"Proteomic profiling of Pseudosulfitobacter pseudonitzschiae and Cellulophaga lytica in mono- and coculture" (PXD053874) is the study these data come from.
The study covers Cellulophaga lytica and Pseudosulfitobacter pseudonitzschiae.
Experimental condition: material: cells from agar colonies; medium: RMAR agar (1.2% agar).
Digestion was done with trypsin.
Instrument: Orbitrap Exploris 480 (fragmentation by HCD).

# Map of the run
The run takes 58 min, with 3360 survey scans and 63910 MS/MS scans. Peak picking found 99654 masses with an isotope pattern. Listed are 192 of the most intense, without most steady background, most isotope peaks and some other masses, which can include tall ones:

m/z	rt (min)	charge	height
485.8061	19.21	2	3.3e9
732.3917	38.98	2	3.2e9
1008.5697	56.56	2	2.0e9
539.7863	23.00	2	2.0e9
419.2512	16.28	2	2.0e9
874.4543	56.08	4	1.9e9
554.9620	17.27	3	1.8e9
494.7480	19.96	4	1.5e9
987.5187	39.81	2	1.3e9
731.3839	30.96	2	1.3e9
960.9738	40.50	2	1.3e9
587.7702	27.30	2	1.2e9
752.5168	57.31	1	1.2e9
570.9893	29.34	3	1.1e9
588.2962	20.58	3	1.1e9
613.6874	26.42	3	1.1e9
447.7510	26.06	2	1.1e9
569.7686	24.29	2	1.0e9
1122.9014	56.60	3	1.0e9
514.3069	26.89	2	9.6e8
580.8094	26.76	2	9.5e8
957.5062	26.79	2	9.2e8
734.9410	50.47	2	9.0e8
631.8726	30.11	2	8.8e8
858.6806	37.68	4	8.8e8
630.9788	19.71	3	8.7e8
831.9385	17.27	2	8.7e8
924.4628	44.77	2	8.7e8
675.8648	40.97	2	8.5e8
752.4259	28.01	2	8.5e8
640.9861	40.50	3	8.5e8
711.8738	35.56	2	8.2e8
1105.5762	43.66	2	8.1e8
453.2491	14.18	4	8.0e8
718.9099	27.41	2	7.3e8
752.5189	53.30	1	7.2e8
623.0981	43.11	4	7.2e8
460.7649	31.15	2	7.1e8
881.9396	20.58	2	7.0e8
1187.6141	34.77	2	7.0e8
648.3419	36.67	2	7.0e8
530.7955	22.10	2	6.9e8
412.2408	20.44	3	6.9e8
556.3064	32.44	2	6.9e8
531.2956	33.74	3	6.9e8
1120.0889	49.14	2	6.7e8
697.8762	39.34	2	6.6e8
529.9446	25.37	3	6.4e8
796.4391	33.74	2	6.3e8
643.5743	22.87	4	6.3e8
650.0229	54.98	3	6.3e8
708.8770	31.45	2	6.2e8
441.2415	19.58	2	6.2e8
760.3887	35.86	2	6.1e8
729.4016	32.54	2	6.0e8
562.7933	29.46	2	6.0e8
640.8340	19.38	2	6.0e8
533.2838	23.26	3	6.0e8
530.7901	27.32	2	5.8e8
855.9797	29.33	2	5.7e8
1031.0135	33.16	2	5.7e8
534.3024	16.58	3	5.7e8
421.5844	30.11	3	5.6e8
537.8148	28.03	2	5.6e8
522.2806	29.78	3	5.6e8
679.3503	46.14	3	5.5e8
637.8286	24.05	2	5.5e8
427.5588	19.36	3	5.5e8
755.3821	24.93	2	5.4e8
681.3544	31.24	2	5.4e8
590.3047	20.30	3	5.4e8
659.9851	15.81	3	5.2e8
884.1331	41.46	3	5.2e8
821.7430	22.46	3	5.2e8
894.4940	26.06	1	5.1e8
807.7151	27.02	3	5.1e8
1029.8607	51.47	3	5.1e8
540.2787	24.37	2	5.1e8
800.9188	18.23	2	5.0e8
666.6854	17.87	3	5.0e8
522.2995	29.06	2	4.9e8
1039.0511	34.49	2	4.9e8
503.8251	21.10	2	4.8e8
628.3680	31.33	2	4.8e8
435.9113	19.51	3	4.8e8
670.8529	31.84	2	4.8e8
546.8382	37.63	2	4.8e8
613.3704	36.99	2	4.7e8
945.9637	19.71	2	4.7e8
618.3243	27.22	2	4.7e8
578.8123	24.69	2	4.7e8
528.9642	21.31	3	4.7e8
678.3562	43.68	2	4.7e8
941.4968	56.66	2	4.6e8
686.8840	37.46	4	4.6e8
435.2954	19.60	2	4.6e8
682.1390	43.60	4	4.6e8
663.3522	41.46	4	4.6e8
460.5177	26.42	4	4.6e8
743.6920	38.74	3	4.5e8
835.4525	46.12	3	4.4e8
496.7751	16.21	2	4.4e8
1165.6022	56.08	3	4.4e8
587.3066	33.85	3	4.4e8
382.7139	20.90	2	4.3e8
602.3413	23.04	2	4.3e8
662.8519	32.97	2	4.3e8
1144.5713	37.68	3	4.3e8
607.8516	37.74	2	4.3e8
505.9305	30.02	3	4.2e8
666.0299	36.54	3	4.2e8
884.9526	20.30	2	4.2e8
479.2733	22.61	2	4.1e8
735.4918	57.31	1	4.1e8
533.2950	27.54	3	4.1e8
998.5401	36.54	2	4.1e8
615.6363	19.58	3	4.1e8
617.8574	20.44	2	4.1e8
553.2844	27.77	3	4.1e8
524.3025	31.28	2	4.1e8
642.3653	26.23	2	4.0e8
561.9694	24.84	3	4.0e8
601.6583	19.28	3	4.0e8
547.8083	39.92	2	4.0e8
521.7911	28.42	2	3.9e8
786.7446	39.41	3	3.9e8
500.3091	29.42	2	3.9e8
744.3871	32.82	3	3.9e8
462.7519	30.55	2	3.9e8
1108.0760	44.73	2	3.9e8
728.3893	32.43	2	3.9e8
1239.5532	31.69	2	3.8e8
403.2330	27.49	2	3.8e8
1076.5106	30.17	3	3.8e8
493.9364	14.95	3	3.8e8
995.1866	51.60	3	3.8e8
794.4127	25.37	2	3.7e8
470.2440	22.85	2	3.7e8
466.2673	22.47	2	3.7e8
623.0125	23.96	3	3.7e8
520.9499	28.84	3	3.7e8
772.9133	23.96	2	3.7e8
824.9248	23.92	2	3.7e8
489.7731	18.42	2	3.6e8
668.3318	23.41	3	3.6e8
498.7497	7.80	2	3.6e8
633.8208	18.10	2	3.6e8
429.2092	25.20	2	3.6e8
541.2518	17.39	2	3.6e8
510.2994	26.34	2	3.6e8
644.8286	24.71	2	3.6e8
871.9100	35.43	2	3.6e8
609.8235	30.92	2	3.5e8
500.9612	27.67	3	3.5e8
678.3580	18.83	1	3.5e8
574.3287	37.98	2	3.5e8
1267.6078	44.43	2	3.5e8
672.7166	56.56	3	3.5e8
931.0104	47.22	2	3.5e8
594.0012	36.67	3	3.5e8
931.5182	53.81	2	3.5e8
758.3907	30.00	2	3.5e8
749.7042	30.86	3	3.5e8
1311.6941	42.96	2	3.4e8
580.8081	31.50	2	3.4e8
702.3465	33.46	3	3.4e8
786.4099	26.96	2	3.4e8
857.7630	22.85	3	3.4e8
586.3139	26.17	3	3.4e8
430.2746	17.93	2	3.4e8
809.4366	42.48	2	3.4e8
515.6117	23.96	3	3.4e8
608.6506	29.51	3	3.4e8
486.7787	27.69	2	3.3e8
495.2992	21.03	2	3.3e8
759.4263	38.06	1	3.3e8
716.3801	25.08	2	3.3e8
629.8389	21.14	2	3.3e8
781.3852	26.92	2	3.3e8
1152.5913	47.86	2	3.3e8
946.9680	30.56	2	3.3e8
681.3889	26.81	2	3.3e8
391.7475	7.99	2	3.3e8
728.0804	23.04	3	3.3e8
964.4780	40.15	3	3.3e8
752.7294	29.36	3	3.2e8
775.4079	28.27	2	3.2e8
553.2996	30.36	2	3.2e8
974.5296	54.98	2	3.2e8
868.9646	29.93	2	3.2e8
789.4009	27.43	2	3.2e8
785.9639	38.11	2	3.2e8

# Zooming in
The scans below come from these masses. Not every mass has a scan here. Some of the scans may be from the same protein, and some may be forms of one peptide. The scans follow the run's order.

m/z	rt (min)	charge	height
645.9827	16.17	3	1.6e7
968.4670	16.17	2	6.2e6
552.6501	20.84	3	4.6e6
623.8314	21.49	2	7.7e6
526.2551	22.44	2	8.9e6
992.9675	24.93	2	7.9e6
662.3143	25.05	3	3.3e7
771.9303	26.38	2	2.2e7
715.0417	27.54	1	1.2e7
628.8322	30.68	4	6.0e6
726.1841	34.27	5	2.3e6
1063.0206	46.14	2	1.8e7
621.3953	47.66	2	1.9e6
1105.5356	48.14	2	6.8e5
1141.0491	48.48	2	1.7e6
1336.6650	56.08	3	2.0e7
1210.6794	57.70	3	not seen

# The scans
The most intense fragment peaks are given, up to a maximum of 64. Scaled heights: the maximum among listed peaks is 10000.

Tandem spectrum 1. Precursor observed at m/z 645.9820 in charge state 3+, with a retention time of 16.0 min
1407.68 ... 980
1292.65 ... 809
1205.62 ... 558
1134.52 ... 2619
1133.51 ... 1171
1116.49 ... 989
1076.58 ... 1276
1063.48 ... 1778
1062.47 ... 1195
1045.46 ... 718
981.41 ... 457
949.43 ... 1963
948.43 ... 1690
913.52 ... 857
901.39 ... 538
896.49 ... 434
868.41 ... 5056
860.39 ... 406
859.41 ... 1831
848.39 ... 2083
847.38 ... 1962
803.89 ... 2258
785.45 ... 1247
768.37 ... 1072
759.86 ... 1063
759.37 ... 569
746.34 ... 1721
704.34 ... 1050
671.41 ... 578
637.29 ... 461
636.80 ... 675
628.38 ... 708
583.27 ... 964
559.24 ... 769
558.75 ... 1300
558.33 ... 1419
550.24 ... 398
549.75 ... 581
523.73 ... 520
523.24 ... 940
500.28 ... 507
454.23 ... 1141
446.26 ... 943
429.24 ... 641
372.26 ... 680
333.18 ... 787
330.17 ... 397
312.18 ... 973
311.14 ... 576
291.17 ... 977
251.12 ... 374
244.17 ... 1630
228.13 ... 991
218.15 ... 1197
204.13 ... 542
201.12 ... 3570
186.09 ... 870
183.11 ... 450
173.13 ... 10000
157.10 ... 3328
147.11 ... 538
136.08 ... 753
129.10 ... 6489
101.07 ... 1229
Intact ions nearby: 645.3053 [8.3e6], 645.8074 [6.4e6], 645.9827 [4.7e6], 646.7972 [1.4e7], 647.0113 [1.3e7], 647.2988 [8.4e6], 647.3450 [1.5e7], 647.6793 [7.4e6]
Match: TVEAQDSEYQNLGEKPK
How sure: almost certain, 99%
Annotation: immonium Q 101.07 | y_1-H2O+ 129.10 | immonium Y 136.08 | y_1+ 147.11 | a_2+ 173.13 | b_2-H2O+ 183.11 | b_2+ 201.12 | y_2+ 244.17 | b_3+ 330.17 | y_3+ 372.26 | y_6+ 671.41 | y_12++ 704.34 | y_13-H2O++ 759.37 | y_13-NH3++ 759.86 | y_13++ 768.37 | y_7+ 785.45 | y_14++ 803.89 | y_15-H2O++ 859.41 | y_15++ 868.41 | y_8-NH3+ 896.49 | y_9+ 1076.58 | y_10+ 1205.62 | y_11+ 1292.65 | y_12+ 1407.68
Probable second peptide in the scan: GVANTTYEYSGK [z=2] - b_2+ 157.10 | y_2+ 204.13 | b_3+ 228.13 | y_3+ 291.17 | y_4+ 454.23 | y_5+ 583.27 | y_6+ 746.34 | y_7+ 847.38 | y_8+ 948.43 | y_9+ 1062.47 | y_10+ 1133.51

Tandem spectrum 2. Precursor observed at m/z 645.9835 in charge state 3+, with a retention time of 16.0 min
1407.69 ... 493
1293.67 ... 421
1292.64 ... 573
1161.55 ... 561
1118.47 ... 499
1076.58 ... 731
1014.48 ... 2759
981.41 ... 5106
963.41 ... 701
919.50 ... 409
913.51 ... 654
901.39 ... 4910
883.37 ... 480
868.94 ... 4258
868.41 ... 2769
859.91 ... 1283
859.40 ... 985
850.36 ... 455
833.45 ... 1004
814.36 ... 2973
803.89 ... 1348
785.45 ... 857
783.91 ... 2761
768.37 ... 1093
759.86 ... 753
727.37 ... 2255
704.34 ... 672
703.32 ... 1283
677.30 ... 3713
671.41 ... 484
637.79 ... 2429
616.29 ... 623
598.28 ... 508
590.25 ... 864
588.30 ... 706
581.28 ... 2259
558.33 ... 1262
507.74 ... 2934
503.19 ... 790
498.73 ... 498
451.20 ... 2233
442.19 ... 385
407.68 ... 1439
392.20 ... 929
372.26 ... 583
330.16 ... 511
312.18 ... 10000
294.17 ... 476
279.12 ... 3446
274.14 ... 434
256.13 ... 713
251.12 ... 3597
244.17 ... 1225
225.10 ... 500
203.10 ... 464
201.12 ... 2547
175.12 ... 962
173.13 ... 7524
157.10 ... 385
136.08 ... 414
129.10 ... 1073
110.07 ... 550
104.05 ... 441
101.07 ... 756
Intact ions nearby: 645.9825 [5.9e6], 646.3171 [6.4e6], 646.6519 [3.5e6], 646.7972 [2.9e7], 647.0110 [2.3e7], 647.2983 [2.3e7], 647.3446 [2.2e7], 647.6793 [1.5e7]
Same precursor as scan 1 and at about the same time. The peaks in common include that scan's y_7+, y_9+, y_11+, y_12+, y_12++, y_13++, y_14++ and y_15++.
Match: TVEAQDSEYQNLGEKPK
How sure: almost certain, 99%
Annotation: immonium Q 101.07 | y_1-H2O+ 129.10 | immonium Y 136.08 | a_2+ 173.13 | b_2+ 201.12 | y_2+ 244.17 | b_3+ 330.16 | y_3+ 372.26 | y_5+ 558.33 | y_6+ 671.41 | y_12++ 704.34 | y_13-NH3++ 759.86 | y_13++ 768.37 | y_7+ 785.45 | y_14++ 803.89 | y_15-H2O++ 859.40 | y_15-NH3++ 859.91 | y_15++ 868.41 | y_8+ 913.51 | y_9+ 1076.58 | y_11+ 1292.64 | y_12+ 1407.69
Probable second peptide in the scan: MFLSHSYDHR [z=2] - b_2+ 279.12 | y_2+ 312.18 | b_3+ 392.20 | b_5+ 616.29 | y_5+ 677.30 | y_6+ 814.36 | y_7+ 901.39 | b_8+ 981.41 | y_8+ 1014.48 | y_9+ 1161.55

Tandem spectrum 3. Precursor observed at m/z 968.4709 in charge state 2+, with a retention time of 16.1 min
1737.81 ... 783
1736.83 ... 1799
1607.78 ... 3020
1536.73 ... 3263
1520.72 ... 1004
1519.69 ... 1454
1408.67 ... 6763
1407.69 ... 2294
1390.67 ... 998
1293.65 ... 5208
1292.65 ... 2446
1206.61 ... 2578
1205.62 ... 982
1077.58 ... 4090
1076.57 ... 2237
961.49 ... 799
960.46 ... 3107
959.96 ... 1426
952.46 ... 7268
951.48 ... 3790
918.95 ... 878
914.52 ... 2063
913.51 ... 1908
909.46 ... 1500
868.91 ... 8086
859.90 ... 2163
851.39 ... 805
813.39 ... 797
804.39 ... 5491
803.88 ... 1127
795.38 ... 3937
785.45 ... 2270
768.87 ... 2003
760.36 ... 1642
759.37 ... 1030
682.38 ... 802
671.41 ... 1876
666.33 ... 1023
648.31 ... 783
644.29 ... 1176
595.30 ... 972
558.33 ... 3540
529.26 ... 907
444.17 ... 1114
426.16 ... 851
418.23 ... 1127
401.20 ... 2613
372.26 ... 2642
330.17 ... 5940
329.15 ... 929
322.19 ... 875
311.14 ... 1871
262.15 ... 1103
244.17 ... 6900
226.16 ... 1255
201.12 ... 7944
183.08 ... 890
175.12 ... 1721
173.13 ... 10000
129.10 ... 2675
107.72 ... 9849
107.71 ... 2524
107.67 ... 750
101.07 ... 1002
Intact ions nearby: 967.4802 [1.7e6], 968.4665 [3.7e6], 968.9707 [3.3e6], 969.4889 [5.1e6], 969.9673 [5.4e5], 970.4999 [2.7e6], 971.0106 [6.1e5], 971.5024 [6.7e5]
Same neutral mass as scan 2, at another charge and at about the same time. Recurring here: that scan's y_3+, y_5+, y_6+, y_7+, y_8+, y_9+, y_11+ and y_14++.
Match: TVEAQDSEYQNLGEKPK
How sure: almost certain, 99%
Annotation: immonium Q 101.07 | y_1-H2O+ 129.10 | a_2+ 173.13 | b_2+ 201.12 | y_2-H2O+ 226.16 | y_2+ 244.17 | int. EAQ-H2O 311.14 | int. EAQ 329.15 | b_3+ 330.17 | y_3+ 372.26 | b_4+ 401.20 | int. EAQD 444.17 | b_5+ 529.26 | y_5+ 558.33 | b_6+ 644.29 | y_6+ 671.41 | y_13-H2O++ 759.37 | y_7+ 785.45 | y_14-NH3++ 795.38 | y_14++ 803.88 | y_15-NH3++ 859.90 | y_8+ 913.51 | precursor-NH3++ 959.96 | precursor-NH3++ iso1 960.46 | y_9+ 1076.57 | y_10+ 1205.62 | y_11+ 1292.65

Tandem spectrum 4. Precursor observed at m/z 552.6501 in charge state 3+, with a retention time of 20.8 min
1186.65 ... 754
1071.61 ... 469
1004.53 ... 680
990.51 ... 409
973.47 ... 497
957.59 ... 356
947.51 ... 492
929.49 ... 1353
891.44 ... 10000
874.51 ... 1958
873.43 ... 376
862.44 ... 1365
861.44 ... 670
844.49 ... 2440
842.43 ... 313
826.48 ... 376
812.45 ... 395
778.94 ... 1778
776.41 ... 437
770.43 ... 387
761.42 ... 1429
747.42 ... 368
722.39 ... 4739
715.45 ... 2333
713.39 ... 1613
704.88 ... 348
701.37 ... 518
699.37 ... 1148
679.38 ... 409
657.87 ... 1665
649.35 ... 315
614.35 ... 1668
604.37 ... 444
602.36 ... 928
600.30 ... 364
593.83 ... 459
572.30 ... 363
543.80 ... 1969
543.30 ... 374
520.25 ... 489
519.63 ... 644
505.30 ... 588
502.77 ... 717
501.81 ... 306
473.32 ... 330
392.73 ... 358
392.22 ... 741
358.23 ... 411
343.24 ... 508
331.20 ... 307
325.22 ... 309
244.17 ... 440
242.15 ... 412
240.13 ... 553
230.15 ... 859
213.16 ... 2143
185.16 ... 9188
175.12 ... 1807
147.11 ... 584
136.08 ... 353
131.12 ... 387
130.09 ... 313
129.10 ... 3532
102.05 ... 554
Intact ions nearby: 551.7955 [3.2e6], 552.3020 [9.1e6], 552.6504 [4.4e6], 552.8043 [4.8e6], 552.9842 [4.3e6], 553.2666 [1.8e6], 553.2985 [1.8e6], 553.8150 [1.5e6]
Match: no confident match
Part of the spectrum fits: VINGDVLTGSK [z=2] - y_1+ 147.11 | b_2+ 213.16 | y_4+ 392.22 | y_5+ 505.30 | y_6+ 604.37 | y_8+ 776.41 | b_8+ 812.45

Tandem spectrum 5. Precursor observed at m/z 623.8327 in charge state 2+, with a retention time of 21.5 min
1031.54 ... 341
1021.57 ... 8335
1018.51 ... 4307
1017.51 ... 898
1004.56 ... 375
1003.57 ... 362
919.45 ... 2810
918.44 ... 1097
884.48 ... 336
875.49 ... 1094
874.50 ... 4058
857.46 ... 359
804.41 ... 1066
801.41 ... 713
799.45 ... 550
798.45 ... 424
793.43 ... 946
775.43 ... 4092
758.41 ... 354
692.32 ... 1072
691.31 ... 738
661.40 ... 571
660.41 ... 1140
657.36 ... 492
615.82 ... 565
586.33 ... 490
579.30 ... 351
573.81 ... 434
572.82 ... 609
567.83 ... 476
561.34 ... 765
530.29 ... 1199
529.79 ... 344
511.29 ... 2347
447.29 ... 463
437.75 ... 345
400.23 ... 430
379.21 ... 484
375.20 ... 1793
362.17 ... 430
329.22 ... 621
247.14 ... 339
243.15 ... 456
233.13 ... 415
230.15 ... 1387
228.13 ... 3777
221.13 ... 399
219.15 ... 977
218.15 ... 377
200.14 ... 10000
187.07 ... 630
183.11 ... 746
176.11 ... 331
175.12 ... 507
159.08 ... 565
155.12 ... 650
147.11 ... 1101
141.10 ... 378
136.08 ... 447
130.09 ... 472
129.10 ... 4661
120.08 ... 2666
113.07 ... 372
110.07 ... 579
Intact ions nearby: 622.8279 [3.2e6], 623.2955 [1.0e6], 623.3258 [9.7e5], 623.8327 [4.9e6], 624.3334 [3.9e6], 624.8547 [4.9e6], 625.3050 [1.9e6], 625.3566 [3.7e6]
Match: TKVNLSNWER
How sure: highly likely, 90%
Annotation: y_1+ 175.12 | b_2+ 230.15 | b_3+ 329.22 | y_5+ 691.31 | y_7+ 918.44 | y_8+ 1017.51

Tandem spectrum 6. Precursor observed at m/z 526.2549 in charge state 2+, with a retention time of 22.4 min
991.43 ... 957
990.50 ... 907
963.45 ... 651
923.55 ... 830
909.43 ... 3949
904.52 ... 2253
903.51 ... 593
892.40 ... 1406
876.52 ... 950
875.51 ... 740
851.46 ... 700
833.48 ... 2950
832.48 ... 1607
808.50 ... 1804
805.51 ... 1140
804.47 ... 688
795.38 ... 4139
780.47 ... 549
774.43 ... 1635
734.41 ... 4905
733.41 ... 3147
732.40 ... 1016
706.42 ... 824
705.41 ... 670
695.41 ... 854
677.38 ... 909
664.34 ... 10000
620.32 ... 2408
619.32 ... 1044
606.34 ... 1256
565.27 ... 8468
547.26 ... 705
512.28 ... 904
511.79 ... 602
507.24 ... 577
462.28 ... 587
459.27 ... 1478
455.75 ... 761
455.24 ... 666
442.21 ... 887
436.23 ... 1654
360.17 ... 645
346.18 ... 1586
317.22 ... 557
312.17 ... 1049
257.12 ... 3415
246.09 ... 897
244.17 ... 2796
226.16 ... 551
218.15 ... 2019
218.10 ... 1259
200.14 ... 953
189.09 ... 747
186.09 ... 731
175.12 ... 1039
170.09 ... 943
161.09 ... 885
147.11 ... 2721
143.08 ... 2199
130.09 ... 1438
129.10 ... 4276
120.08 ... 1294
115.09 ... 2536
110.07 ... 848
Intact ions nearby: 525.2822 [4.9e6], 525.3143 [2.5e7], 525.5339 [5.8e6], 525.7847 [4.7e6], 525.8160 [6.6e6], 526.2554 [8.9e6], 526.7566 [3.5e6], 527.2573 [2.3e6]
Match: AANMVENFR
How sure: almost certain, 99%
Annotation: a_2+ 115.09 | immonium F 120.08 | b_2+ 143.08 | y_1+ 175.12 | b_3+ 257.12 | y_3+ 436.23 | y_4-H2O+ 547.26 | y_4+ 565.27 | y_5+ 664.34 | y_6+ 795.38 | y_7-NH3+ 892.40 | y_7+ 909.43
Probable second peptide in the scan: TSVVAKDTPAFIGNR [z=3] - b_2+ 189.09 | y_3+ 346.18 | y_4+ 459.27 | y_5+ 606.34 | y_6+ 677.38 | y_7+ 774.43 | y_9+ 990.50

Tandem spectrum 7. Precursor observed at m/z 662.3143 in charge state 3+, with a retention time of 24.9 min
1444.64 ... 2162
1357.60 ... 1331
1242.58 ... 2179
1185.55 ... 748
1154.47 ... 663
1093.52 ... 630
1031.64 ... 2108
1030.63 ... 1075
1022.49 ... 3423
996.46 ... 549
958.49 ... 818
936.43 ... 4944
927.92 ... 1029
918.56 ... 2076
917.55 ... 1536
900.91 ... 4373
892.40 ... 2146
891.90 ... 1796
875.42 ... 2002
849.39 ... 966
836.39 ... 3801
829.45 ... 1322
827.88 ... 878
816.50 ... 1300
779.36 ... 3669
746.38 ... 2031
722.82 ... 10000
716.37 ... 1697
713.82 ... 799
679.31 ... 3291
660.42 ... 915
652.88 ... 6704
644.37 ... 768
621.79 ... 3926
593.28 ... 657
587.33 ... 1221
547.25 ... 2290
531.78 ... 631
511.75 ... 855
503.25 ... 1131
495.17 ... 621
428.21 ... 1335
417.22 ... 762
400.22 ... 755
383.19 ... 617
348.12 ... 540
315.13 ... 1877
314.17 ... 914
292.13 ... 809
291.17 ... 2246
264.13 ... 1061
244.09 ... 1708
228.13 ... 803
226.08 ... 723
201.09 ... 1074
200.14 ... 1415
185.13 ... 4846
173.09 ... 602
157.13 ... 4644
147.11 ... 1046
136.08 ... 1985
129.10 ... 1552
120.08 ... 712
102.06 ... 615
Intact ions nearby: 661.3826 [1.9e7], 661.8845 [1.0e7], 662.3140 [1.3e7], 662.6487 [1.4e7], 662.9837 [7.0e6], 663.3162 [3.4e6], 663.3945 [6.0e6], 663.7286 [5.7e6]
Match: IAENLSDGYFESRPDGSK
How sure: almost certain, 99%
Annotation: immonium E 102.06 | immonium F 120.08 | y_1-H2O+ 129.10 | immonium Y 136.08 | y_1+ 147.11 | a_2+ 157.13 | int. AE-CO 173.09 | b_2+ 185.13 | int. NL-CO 200.14 | int. AE 201.09 | int. EN-H2O 226.08 | int. NL 228.13 | int. EN 244.09 | y_3+ 291.17 | b_3+ 314.17 | int. AEN 315.13 | a_4+ 400.22 | b_4+ 428.21 | y_5+ 503.25 | y_9++ 511.75 | y_10++ 593.28 | y_11++ 621.79 | y_12++ 679.31 | y_13-H2O++ 713.82 | y_13++ 722.82 | y_7+ 746.38 | y_14++ 779.36 | y_15-NH3++ 827.88 | y_15++ 836.39 | y_8+ 875.42 | y_16-H2O++ 891.90 | y_16-NH3++ 892.40 | y_16++ 900.91 | y_17-NH3++ 927.92 | y_17++ 936.43 | y_9+ 1022.49 | y_10+ 1185.55 | y_11+ 1242.58 | y_12+ 1357.60 | y_13+ 1444.64

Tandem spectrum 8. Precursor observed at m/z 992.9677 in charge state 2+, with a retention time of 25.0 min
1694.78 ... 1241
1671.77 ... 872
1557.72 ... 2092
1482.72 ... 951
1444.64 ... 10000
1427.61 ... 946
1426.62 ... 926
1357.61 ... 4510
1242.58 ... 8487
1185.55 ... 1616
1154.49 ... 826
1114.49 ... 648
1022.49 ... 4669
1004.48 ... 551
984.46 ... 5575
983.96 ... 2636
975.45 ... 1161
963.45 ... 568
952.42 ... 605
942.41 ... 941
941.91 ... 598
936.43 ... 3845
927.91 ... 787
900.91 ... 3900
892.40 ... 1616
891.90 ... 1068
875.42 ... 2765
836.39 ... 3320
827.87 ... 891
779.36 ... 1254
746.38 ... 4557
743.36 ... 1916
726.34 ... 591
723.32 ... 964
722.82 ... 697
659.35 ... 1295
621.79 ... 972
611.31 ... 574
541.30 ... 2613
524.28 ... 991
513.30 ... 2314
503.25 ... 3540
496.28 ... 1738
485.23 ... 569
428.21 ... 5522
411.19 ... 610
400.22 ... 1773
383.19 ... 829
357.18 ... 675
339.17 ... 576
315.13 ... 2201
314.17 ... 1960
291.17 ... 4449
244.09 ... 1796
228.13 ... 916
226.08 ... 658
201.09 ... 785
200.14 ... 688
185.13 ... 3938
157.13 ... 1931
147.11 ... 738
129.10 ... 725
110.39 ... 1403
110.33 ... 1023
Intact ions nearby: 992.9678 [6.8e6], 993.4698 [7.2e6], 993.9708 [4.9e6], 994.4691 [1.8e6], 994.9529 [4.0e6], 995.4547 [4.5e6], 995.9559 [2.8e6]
The same neutral mass as scan 7, at another charge and at about the same time. The peaks in common include that scan's y_11++, y_12+, y_13+, y_13++, y_14++, y_15++, y_16++ and y_17++.
Match: IAENLSDGYFESRPDGSK
How sure: almost certain, 99%
Annotation: y_1-H2O+ 129.10 | y_1+ 147.11 | a_2+ 157.13 | b_2+ 185.13 | int. NL-CO 200.14 | int. AE 201.09 | int. EN-H2O 226.08 | int. NL 228.13 | int. EN 244.09 | y_3+ 291.17 | b_3+ 314.17 | int. AEN 315.13 | int. ENL-H2O 339.17 | int. ENL 357.18 | a_4+ 400.22 | b_4-NH3+ 411.19 | b_4+ 428.21 | y_5-H2O+ 485.23 | y_5+ 503.25 | a_5+ 513.30 | b_5-NH3+ 524.28 | b_5+ 541.30 | b_6-NH3+ 611.31 | y_11++ 621.79 | y_6+ 659.35 | y_13++ 722.82 | y_13++ iso1 723.32 | b_7+ 743.36 | y_7+ 746.38 | y_14++ 779.36 | y_15-NH3++ 827.87 | y_15++ 836.39 | y_8+ 875.42 | y_16-H2O++ 891.90 | y_16-NH3++ 892.40 | y_16++ 900.91 | y_17-NH3++ 927.91 | y_17++ 936.43 | b_9+ 963.45 | precursor-H2O++ 983.96 | precursor-NH3++ 984.46 | y_9-H2O+ 1004.48 | y_9+ 1022.49 | y_10+ 1185.55 | y_11+ 1242.58 | y_12+ 1357.61 | y_13-H2O+ 1426.62 | y_13-NH3+ 1427.61 | y_13+ 1444.64 | y_14+ 1557.72 | y_15+ 1671.77 | b_15+ 1694.78

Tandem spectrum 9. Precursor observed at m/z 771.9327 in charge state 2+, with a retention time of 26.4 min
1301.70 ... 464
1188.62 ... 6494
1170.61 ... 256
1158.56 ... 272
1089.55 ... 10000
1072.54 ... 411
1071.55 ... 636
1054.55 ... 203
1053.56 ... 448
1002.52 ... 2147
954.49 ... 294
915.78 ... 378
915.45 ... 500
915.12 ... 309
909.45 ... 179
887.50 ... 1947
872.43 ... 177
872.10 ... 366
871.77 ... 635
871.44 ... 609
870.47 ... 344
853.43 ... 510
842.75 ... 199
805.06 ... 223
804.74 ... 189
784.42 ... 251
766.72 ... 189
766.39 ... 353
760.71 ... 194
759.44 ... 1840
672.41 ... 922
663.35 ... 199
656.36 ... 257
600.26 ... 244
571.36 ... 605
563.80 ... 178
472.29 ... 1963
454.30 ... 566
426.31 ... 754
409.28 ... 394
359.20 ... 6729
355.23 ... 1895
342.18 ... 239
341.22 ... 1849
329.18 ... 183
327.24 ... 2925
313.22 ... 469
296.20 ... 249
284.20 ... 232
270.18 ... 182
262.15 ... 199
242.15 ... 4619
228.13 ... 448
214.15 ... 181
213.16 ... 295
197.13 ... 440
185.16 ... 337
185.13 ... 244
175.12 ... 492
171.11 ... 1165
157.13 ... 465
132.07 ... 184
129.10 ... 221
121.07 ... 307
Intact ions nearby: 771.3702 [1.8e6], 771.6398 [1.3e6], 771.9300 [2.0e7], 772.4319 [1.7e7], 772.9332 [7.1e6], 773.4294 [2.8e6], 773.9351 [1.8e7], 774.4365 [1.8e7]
Match: LGAIVSDQSTVIPSR
How sure: almost certain, 99%
Annotation: int. AI-CO 157.13 | b_2+ 171.11 | y_1+ 175.12 | int. AI 185.13 | int. IV-CO 185.16 | int. IV 213.16 | a_3+ 214.15 | b_3+ 242.15 | y_2+ 262.15 | int. AIV 284.20 | a_4+ 327.24 | int. GAIV 341.22 | y_3-NH3+ 342.18 | b_4+ 355.23 | y_3+ 359.20 | a_5+ 426.31 | b_5+ 454.30 | y_4+ 472.29 | y_5+ 571.36 | b_7+ 656.36 | y_6+ 672.41 | y_7+ 759.44 | b_8+ 784.42 | b_9-H2O+ 853.43 | y_8-NH3+ 870.47 | y_8+ 887.50 | b_10-H2O+ 954.49 | y_9+ 1002.52 | b_11-H2O+ 1053.56 | b_11-NH3+ 1054.55 | y_10+ 1089.55 | y_11-H2O+ 1170.61 | y_11+ 1188.62 | y_12+ 1301.70

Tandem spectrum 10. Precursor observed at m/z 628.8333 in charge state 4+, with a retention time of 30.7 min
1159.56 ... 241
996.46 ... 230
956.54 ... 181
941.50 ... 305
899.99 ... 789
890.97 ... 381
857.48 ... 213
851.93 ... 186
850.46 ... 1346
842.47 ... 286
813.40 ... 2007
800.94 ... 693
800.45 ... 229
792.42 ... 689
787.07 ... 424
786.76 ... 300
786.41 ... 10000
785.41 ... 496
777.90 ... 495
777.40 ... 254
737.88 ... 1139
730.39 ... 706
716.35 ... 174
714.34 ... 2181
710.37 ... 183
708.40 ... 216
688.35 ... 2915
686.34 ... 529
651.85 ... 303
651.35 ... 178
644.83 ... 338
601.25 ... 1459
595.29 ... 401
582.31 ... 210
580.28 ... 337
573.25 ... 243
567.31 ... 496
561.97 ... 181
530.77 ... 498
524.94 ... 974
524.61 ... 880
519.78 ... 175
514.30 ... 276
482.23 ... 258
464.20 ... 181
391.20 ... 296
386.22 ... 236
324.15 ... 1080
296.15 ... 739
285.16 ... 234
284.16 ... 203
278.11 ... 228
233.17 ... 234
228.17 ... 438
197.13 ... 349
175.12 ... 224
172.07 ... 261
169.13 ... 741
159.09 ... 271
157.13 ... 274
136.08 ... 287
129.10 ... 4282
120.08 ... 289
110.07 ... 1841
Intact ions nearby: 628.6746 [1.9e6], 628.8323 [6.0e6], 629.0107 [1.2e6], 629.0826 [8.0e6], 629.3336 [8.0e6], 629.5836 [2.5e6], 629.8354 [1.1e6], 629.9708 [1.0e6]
Match: HWGGYIVKPVSVEFWQGRPNR
How sure: almost certain, 99%
Annotation: immonium H 110.07 | immonium F 120.08 | immonium Y 136.08 | immonium W 159.09 | int. PV-CO 169.13 | y_1+ 175.12 | int. PV 197.13 | int. VK 228.17 | int. GGY 278.11 | int. PVS 284.16 | a_2+ 296.15 | b_2+ 324.15 | y_3+ 386.22 | int. GGYI 391.20 | int. WGGY 464.20 | b_9++ 519.78 | y_13+++ 524.61 | y_13+++ iso1 524.94 | y_8++ 530.77 | y_14+++ 567.31 | a_5+ 573.25 | y_5-NH3+ 582.31 | y_9++ 595.29 | b_5+ 601.25 | y_10++ 644.83 | a_6+ 686.34 | y_11++ 688.35 | y_6-NH3+ 710.37 | b_6+ 714.34 | y_19+++ 730.39 | y_12++ 737.88 | y_13-H2O++ 777.40 | y_13-NH3++ 777.90 | a_7+ 785.41 | y_13++ 786.41 | y_20+++ 792.42 | b_7+ 813.40 | y_14++ 850.46 | y_15-H2O++ 890.97 | y_15++ 899.99 | b_8+ 941.50 | y_16++ 956.54

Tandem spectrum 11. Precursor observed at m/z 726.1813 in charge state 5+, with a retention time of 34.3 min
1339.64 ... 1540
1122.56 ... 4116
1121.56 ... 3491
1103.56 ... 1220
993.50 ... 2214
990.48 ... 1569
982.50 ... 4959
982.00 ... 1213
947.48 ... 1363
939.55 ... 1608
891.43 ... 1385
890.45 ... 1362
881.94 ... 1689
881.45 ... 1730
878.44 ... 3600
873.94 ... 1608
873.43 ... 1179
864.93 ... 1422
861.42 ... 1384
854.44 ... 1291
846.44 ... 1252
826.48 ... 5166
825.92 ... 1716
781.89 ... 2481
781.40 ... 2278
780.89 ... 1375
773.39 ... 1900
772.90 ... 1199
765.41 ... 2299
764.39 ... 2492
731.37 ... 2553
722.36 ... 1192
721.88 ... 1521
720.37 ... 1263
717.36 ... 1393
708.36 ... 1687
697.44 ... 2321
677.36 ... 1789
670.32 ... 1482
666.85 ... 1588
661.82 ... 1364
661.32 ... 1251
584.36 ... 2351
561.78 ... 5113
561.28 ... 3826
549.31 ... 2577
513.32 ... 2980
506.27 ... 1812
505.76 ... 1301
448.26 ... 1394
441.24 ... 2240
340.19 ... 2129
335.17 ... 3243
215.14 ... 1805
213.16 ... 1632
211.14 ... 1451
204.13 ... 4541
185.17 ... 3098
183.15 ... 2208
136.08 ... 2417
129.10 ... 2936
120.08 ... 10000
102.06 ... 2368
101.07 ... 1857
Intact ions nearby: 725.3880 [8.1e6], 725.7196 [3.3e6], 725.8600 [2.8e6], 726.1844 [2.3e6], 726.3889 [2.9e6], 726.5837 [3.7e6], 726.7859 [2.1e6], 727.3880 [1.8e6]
Match: no reliable match
Part of the spectrum fits: KHFQTFGFQPIETPSFENSQTLMGK [z=4] - y_2+ 204.13 | y_3+ 335.17 | y_4+ 448.26 | y_5+ 549.31 | y_7+ 764.39 | y_8+ 878.44 | b_8+ 993.50 | b_9+ 1121.56

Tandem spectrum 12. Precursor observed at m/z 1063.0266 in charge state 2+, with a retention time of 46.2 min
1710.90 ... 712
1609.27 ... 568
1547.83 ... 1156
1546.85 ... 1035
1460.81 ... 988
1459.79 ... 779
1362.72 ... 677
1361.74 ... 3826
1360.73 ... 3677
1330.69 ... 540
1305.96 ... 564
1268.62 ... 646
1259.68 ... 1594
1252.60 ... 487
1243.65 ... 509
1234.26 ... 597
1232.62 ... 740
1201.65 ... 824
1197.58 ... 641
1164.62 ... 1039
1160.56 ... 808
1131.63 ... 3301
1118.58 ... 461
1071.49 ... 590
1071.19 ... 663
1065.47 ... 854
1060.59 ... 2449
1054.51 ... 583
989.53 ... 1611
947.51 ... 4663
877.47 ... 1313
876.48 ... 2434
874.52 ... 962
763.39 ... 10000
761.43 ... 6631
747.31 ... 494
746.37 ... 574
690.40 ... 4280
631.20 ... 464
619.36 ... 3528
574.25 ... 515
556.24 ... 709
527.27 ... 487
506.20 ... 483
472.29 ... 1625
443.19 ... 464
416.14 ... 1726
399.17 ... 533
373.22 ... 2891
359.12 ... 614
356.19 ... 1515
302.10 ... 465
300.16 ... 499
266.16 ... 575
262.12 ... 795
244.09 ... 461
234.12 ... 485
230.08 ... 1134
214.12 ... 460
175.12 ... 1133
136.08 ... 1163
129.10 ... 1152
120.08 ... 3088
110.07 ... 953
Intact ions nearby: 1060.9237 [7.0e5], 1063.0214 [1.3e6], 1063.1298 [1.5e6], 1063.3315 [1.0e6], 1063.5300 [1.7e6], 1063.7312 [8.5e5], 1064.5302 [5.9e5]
Match: no reliable match

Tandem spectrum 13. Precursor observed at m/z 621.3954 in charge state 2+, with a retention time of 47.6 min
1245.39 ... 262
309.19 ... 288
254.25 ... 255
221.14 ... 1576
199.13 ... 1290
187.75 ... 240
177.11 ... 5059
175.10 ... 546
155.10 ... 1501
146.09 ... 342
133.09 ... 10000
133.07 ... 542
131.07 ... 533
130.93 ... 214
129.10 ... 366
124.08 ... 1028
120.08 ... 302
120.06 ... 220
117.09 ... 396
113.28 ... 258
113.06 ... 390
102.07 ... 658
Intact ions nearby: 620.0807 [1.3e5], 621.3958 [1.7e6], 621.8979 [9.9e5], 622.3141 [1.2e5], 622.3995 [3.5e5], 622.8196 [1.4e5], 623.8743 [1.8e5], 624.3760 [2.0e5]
Match: KLAGILVELTGK
How sure: about even, 55%
Annotation: y_1-H2O+ 129.10

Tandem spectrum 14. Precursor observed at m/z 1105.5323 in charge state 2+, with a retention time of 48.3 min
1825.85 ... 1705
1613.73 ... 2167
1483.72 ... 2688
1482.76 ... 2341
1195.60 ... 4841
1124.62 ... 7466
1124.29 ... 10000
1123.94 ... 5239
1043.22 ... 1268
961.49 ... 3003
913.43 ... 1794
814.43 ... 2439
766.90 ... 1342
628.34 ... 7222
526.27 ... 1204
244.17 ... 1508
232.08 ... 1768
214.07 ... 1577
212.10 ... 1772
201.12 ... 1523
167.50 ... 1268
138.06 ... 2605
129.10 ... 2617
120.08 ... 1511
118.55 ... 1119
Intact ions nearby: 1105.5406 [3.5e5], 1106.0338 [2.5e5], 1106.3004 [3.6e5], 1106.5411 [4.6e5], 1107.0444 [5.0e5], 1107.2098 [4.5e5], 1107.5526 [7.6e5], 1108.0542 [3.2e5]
Match: IASNPNMC[+71.0371]ISFFWPNLER
How sure: highly likely, 90%
Annotation: immonium F 120.08 | a_3+ 244.17 | y_5+ 628.34 | y_6+ 814.43 | y_7+ 961.49 | y_9+ 1195.60 | y_12+ 1613.73

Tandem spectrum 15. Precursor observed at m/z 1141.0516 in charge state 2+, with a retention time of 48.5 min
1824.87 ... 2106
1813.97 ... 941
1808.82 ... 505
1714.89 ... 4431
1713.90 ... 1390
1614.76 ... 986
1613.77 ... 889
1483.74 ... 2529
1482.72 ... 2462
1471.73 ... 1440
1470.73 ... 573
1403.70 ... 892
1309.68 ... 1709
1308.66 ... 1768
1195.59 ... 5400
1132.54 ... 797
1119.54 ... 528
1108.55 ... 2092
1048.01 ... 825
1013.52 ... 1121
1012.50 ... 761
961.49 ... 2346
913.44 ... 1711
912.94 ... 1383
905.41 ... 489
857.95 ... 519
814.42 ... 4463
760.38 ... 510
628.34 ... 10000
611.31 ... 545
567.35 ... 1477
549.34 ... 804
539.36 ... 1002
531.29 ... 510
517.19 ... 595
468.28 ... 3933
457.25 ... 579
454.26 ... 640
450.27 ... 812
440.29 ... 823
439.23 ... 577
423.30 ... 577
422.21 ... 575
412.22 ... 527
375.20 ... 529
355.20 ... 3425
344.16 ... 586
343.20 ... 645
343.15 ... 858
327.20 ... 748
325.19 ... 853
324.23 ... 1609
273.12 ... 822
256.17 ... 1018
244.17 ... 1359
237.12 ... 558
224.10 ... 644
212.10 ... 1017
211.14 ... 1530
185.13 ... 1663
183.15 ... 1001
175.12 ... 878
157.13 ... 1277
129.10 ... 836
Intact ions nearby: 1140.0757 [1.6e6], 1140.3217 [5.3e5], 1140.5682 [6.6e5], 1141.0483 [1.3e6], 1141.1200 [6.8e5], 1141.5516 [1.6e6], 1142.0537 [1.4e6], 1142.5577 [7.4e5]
Against scan 14, the neutral mass is about 71.04 Da heavier. The peaks in common include that scan's y_5+, y_6+, y_7+ and y_9+.
Match: AIASNPNMC[+71.0371]ISFFWPNLER
How sure: highly likely, 90%
Annotation: a_2+ 157.13 | y_1+ 175.12 | b_2+ 185.13 | int. NP 212.10 | b_3+ 256.17 | int. ASN 273.12 | b_4-H2O+ 325.19 | int. PNM 343.15 | b_4+ 343.20 | b_5-H2O+ 439.23 | b_5+ 457.25 | y_4+ 531.29 | y_5-NH3+ 611.31 | y_5+ 628.34 | y_6+ 814.42 | y_14++ 912.94 | y_14++ iso1 913.44 | y_7+ 961.49 | y_8+ 1108.55 | precursor-NH3++ 1132.54 | y_9+ 1195.59 | y_10+ 1308.66 | y_11+ 1482.72 | y_12+ 1613.77 | y_12+ iso1 1614.76 | y_14+ 1824.87

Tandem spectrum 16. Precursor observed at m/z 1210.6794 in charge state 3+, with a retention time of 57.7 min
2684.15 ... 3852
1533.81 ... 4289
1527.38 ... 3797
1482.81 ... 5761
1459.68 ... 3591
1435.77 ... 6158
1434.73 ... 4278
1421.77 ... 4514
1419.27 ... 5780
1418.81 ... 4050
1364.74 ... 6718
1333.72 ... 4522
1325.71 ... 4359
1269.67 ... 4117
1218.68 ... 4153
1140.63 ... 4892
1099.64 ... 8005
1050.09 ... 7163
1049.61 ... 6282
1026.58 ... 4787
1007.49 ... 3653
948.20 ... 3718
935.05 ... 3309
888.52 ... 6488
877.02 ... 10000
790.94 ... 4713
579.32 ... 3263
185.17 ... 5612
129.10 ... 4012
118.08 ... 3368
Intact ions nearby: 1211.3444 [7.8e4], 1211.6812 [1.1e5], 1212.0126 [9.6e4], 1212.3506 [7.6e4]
Match: no reliable match

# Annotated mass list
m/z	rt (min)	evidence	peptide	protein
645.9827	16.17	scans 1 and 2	TVEAQDSEYQNLGEKPK	bioB
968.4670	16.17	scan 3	TVEAQDSEYQNLGEKPK	bioB
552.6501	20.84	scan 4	unassigned	-
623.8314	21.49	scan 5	TKVNLSNWER	Chloramphenicol acetyltransferase (F0RGX5)
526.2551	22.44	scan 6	AANMVENFR	Chloramphenicol acetyltransferase (F0RGX5)
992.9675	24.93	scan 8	IAENLSDGYFESRPDGSK	pdxH
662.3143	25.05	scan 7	IAENLSDGYFESRPDGSK	pdxH
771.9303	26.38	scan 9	LGAIVSDQSTVIPSR	pdxH
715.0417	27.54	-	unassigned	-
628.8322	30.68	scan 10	HWGGYIVKPVSVEFWQGRPNR	pdxH
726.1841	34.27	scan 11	unassigned	-
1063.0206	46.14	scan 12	unassigned	-
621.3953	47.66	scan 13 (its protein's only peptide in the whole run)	KLAGILVELTGK (uncertain)	birA of Escherichia coli, a contaminant, if the peptide is right (rests on one peptide)
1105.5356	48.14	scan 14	IASNPNMC[+71.0371]ISFFWPNLER	pdxH
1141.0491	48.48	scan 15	AIASNPNMC[+71.0371]ISFFWPNLER	pdxH
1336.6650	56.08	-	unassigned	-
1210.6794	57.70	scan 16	unassigned	-

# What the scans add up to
- Scans 5 and 6: 2 peptides of Chloramphenicol acetyltransferase (Celly_2361, F0RGX5). These scans cover residues 4-13 and 61-69 of its 212 residues.
- Scans 7, 8, 9, 10, 14 and 15: 5 peptides of Pyridoxine/pyridoxamine 5'-phosphate oxidase (pdxH, F0RGI2). These scans cover residues 88-106, 117-149 and 173-193 of its 215 residues.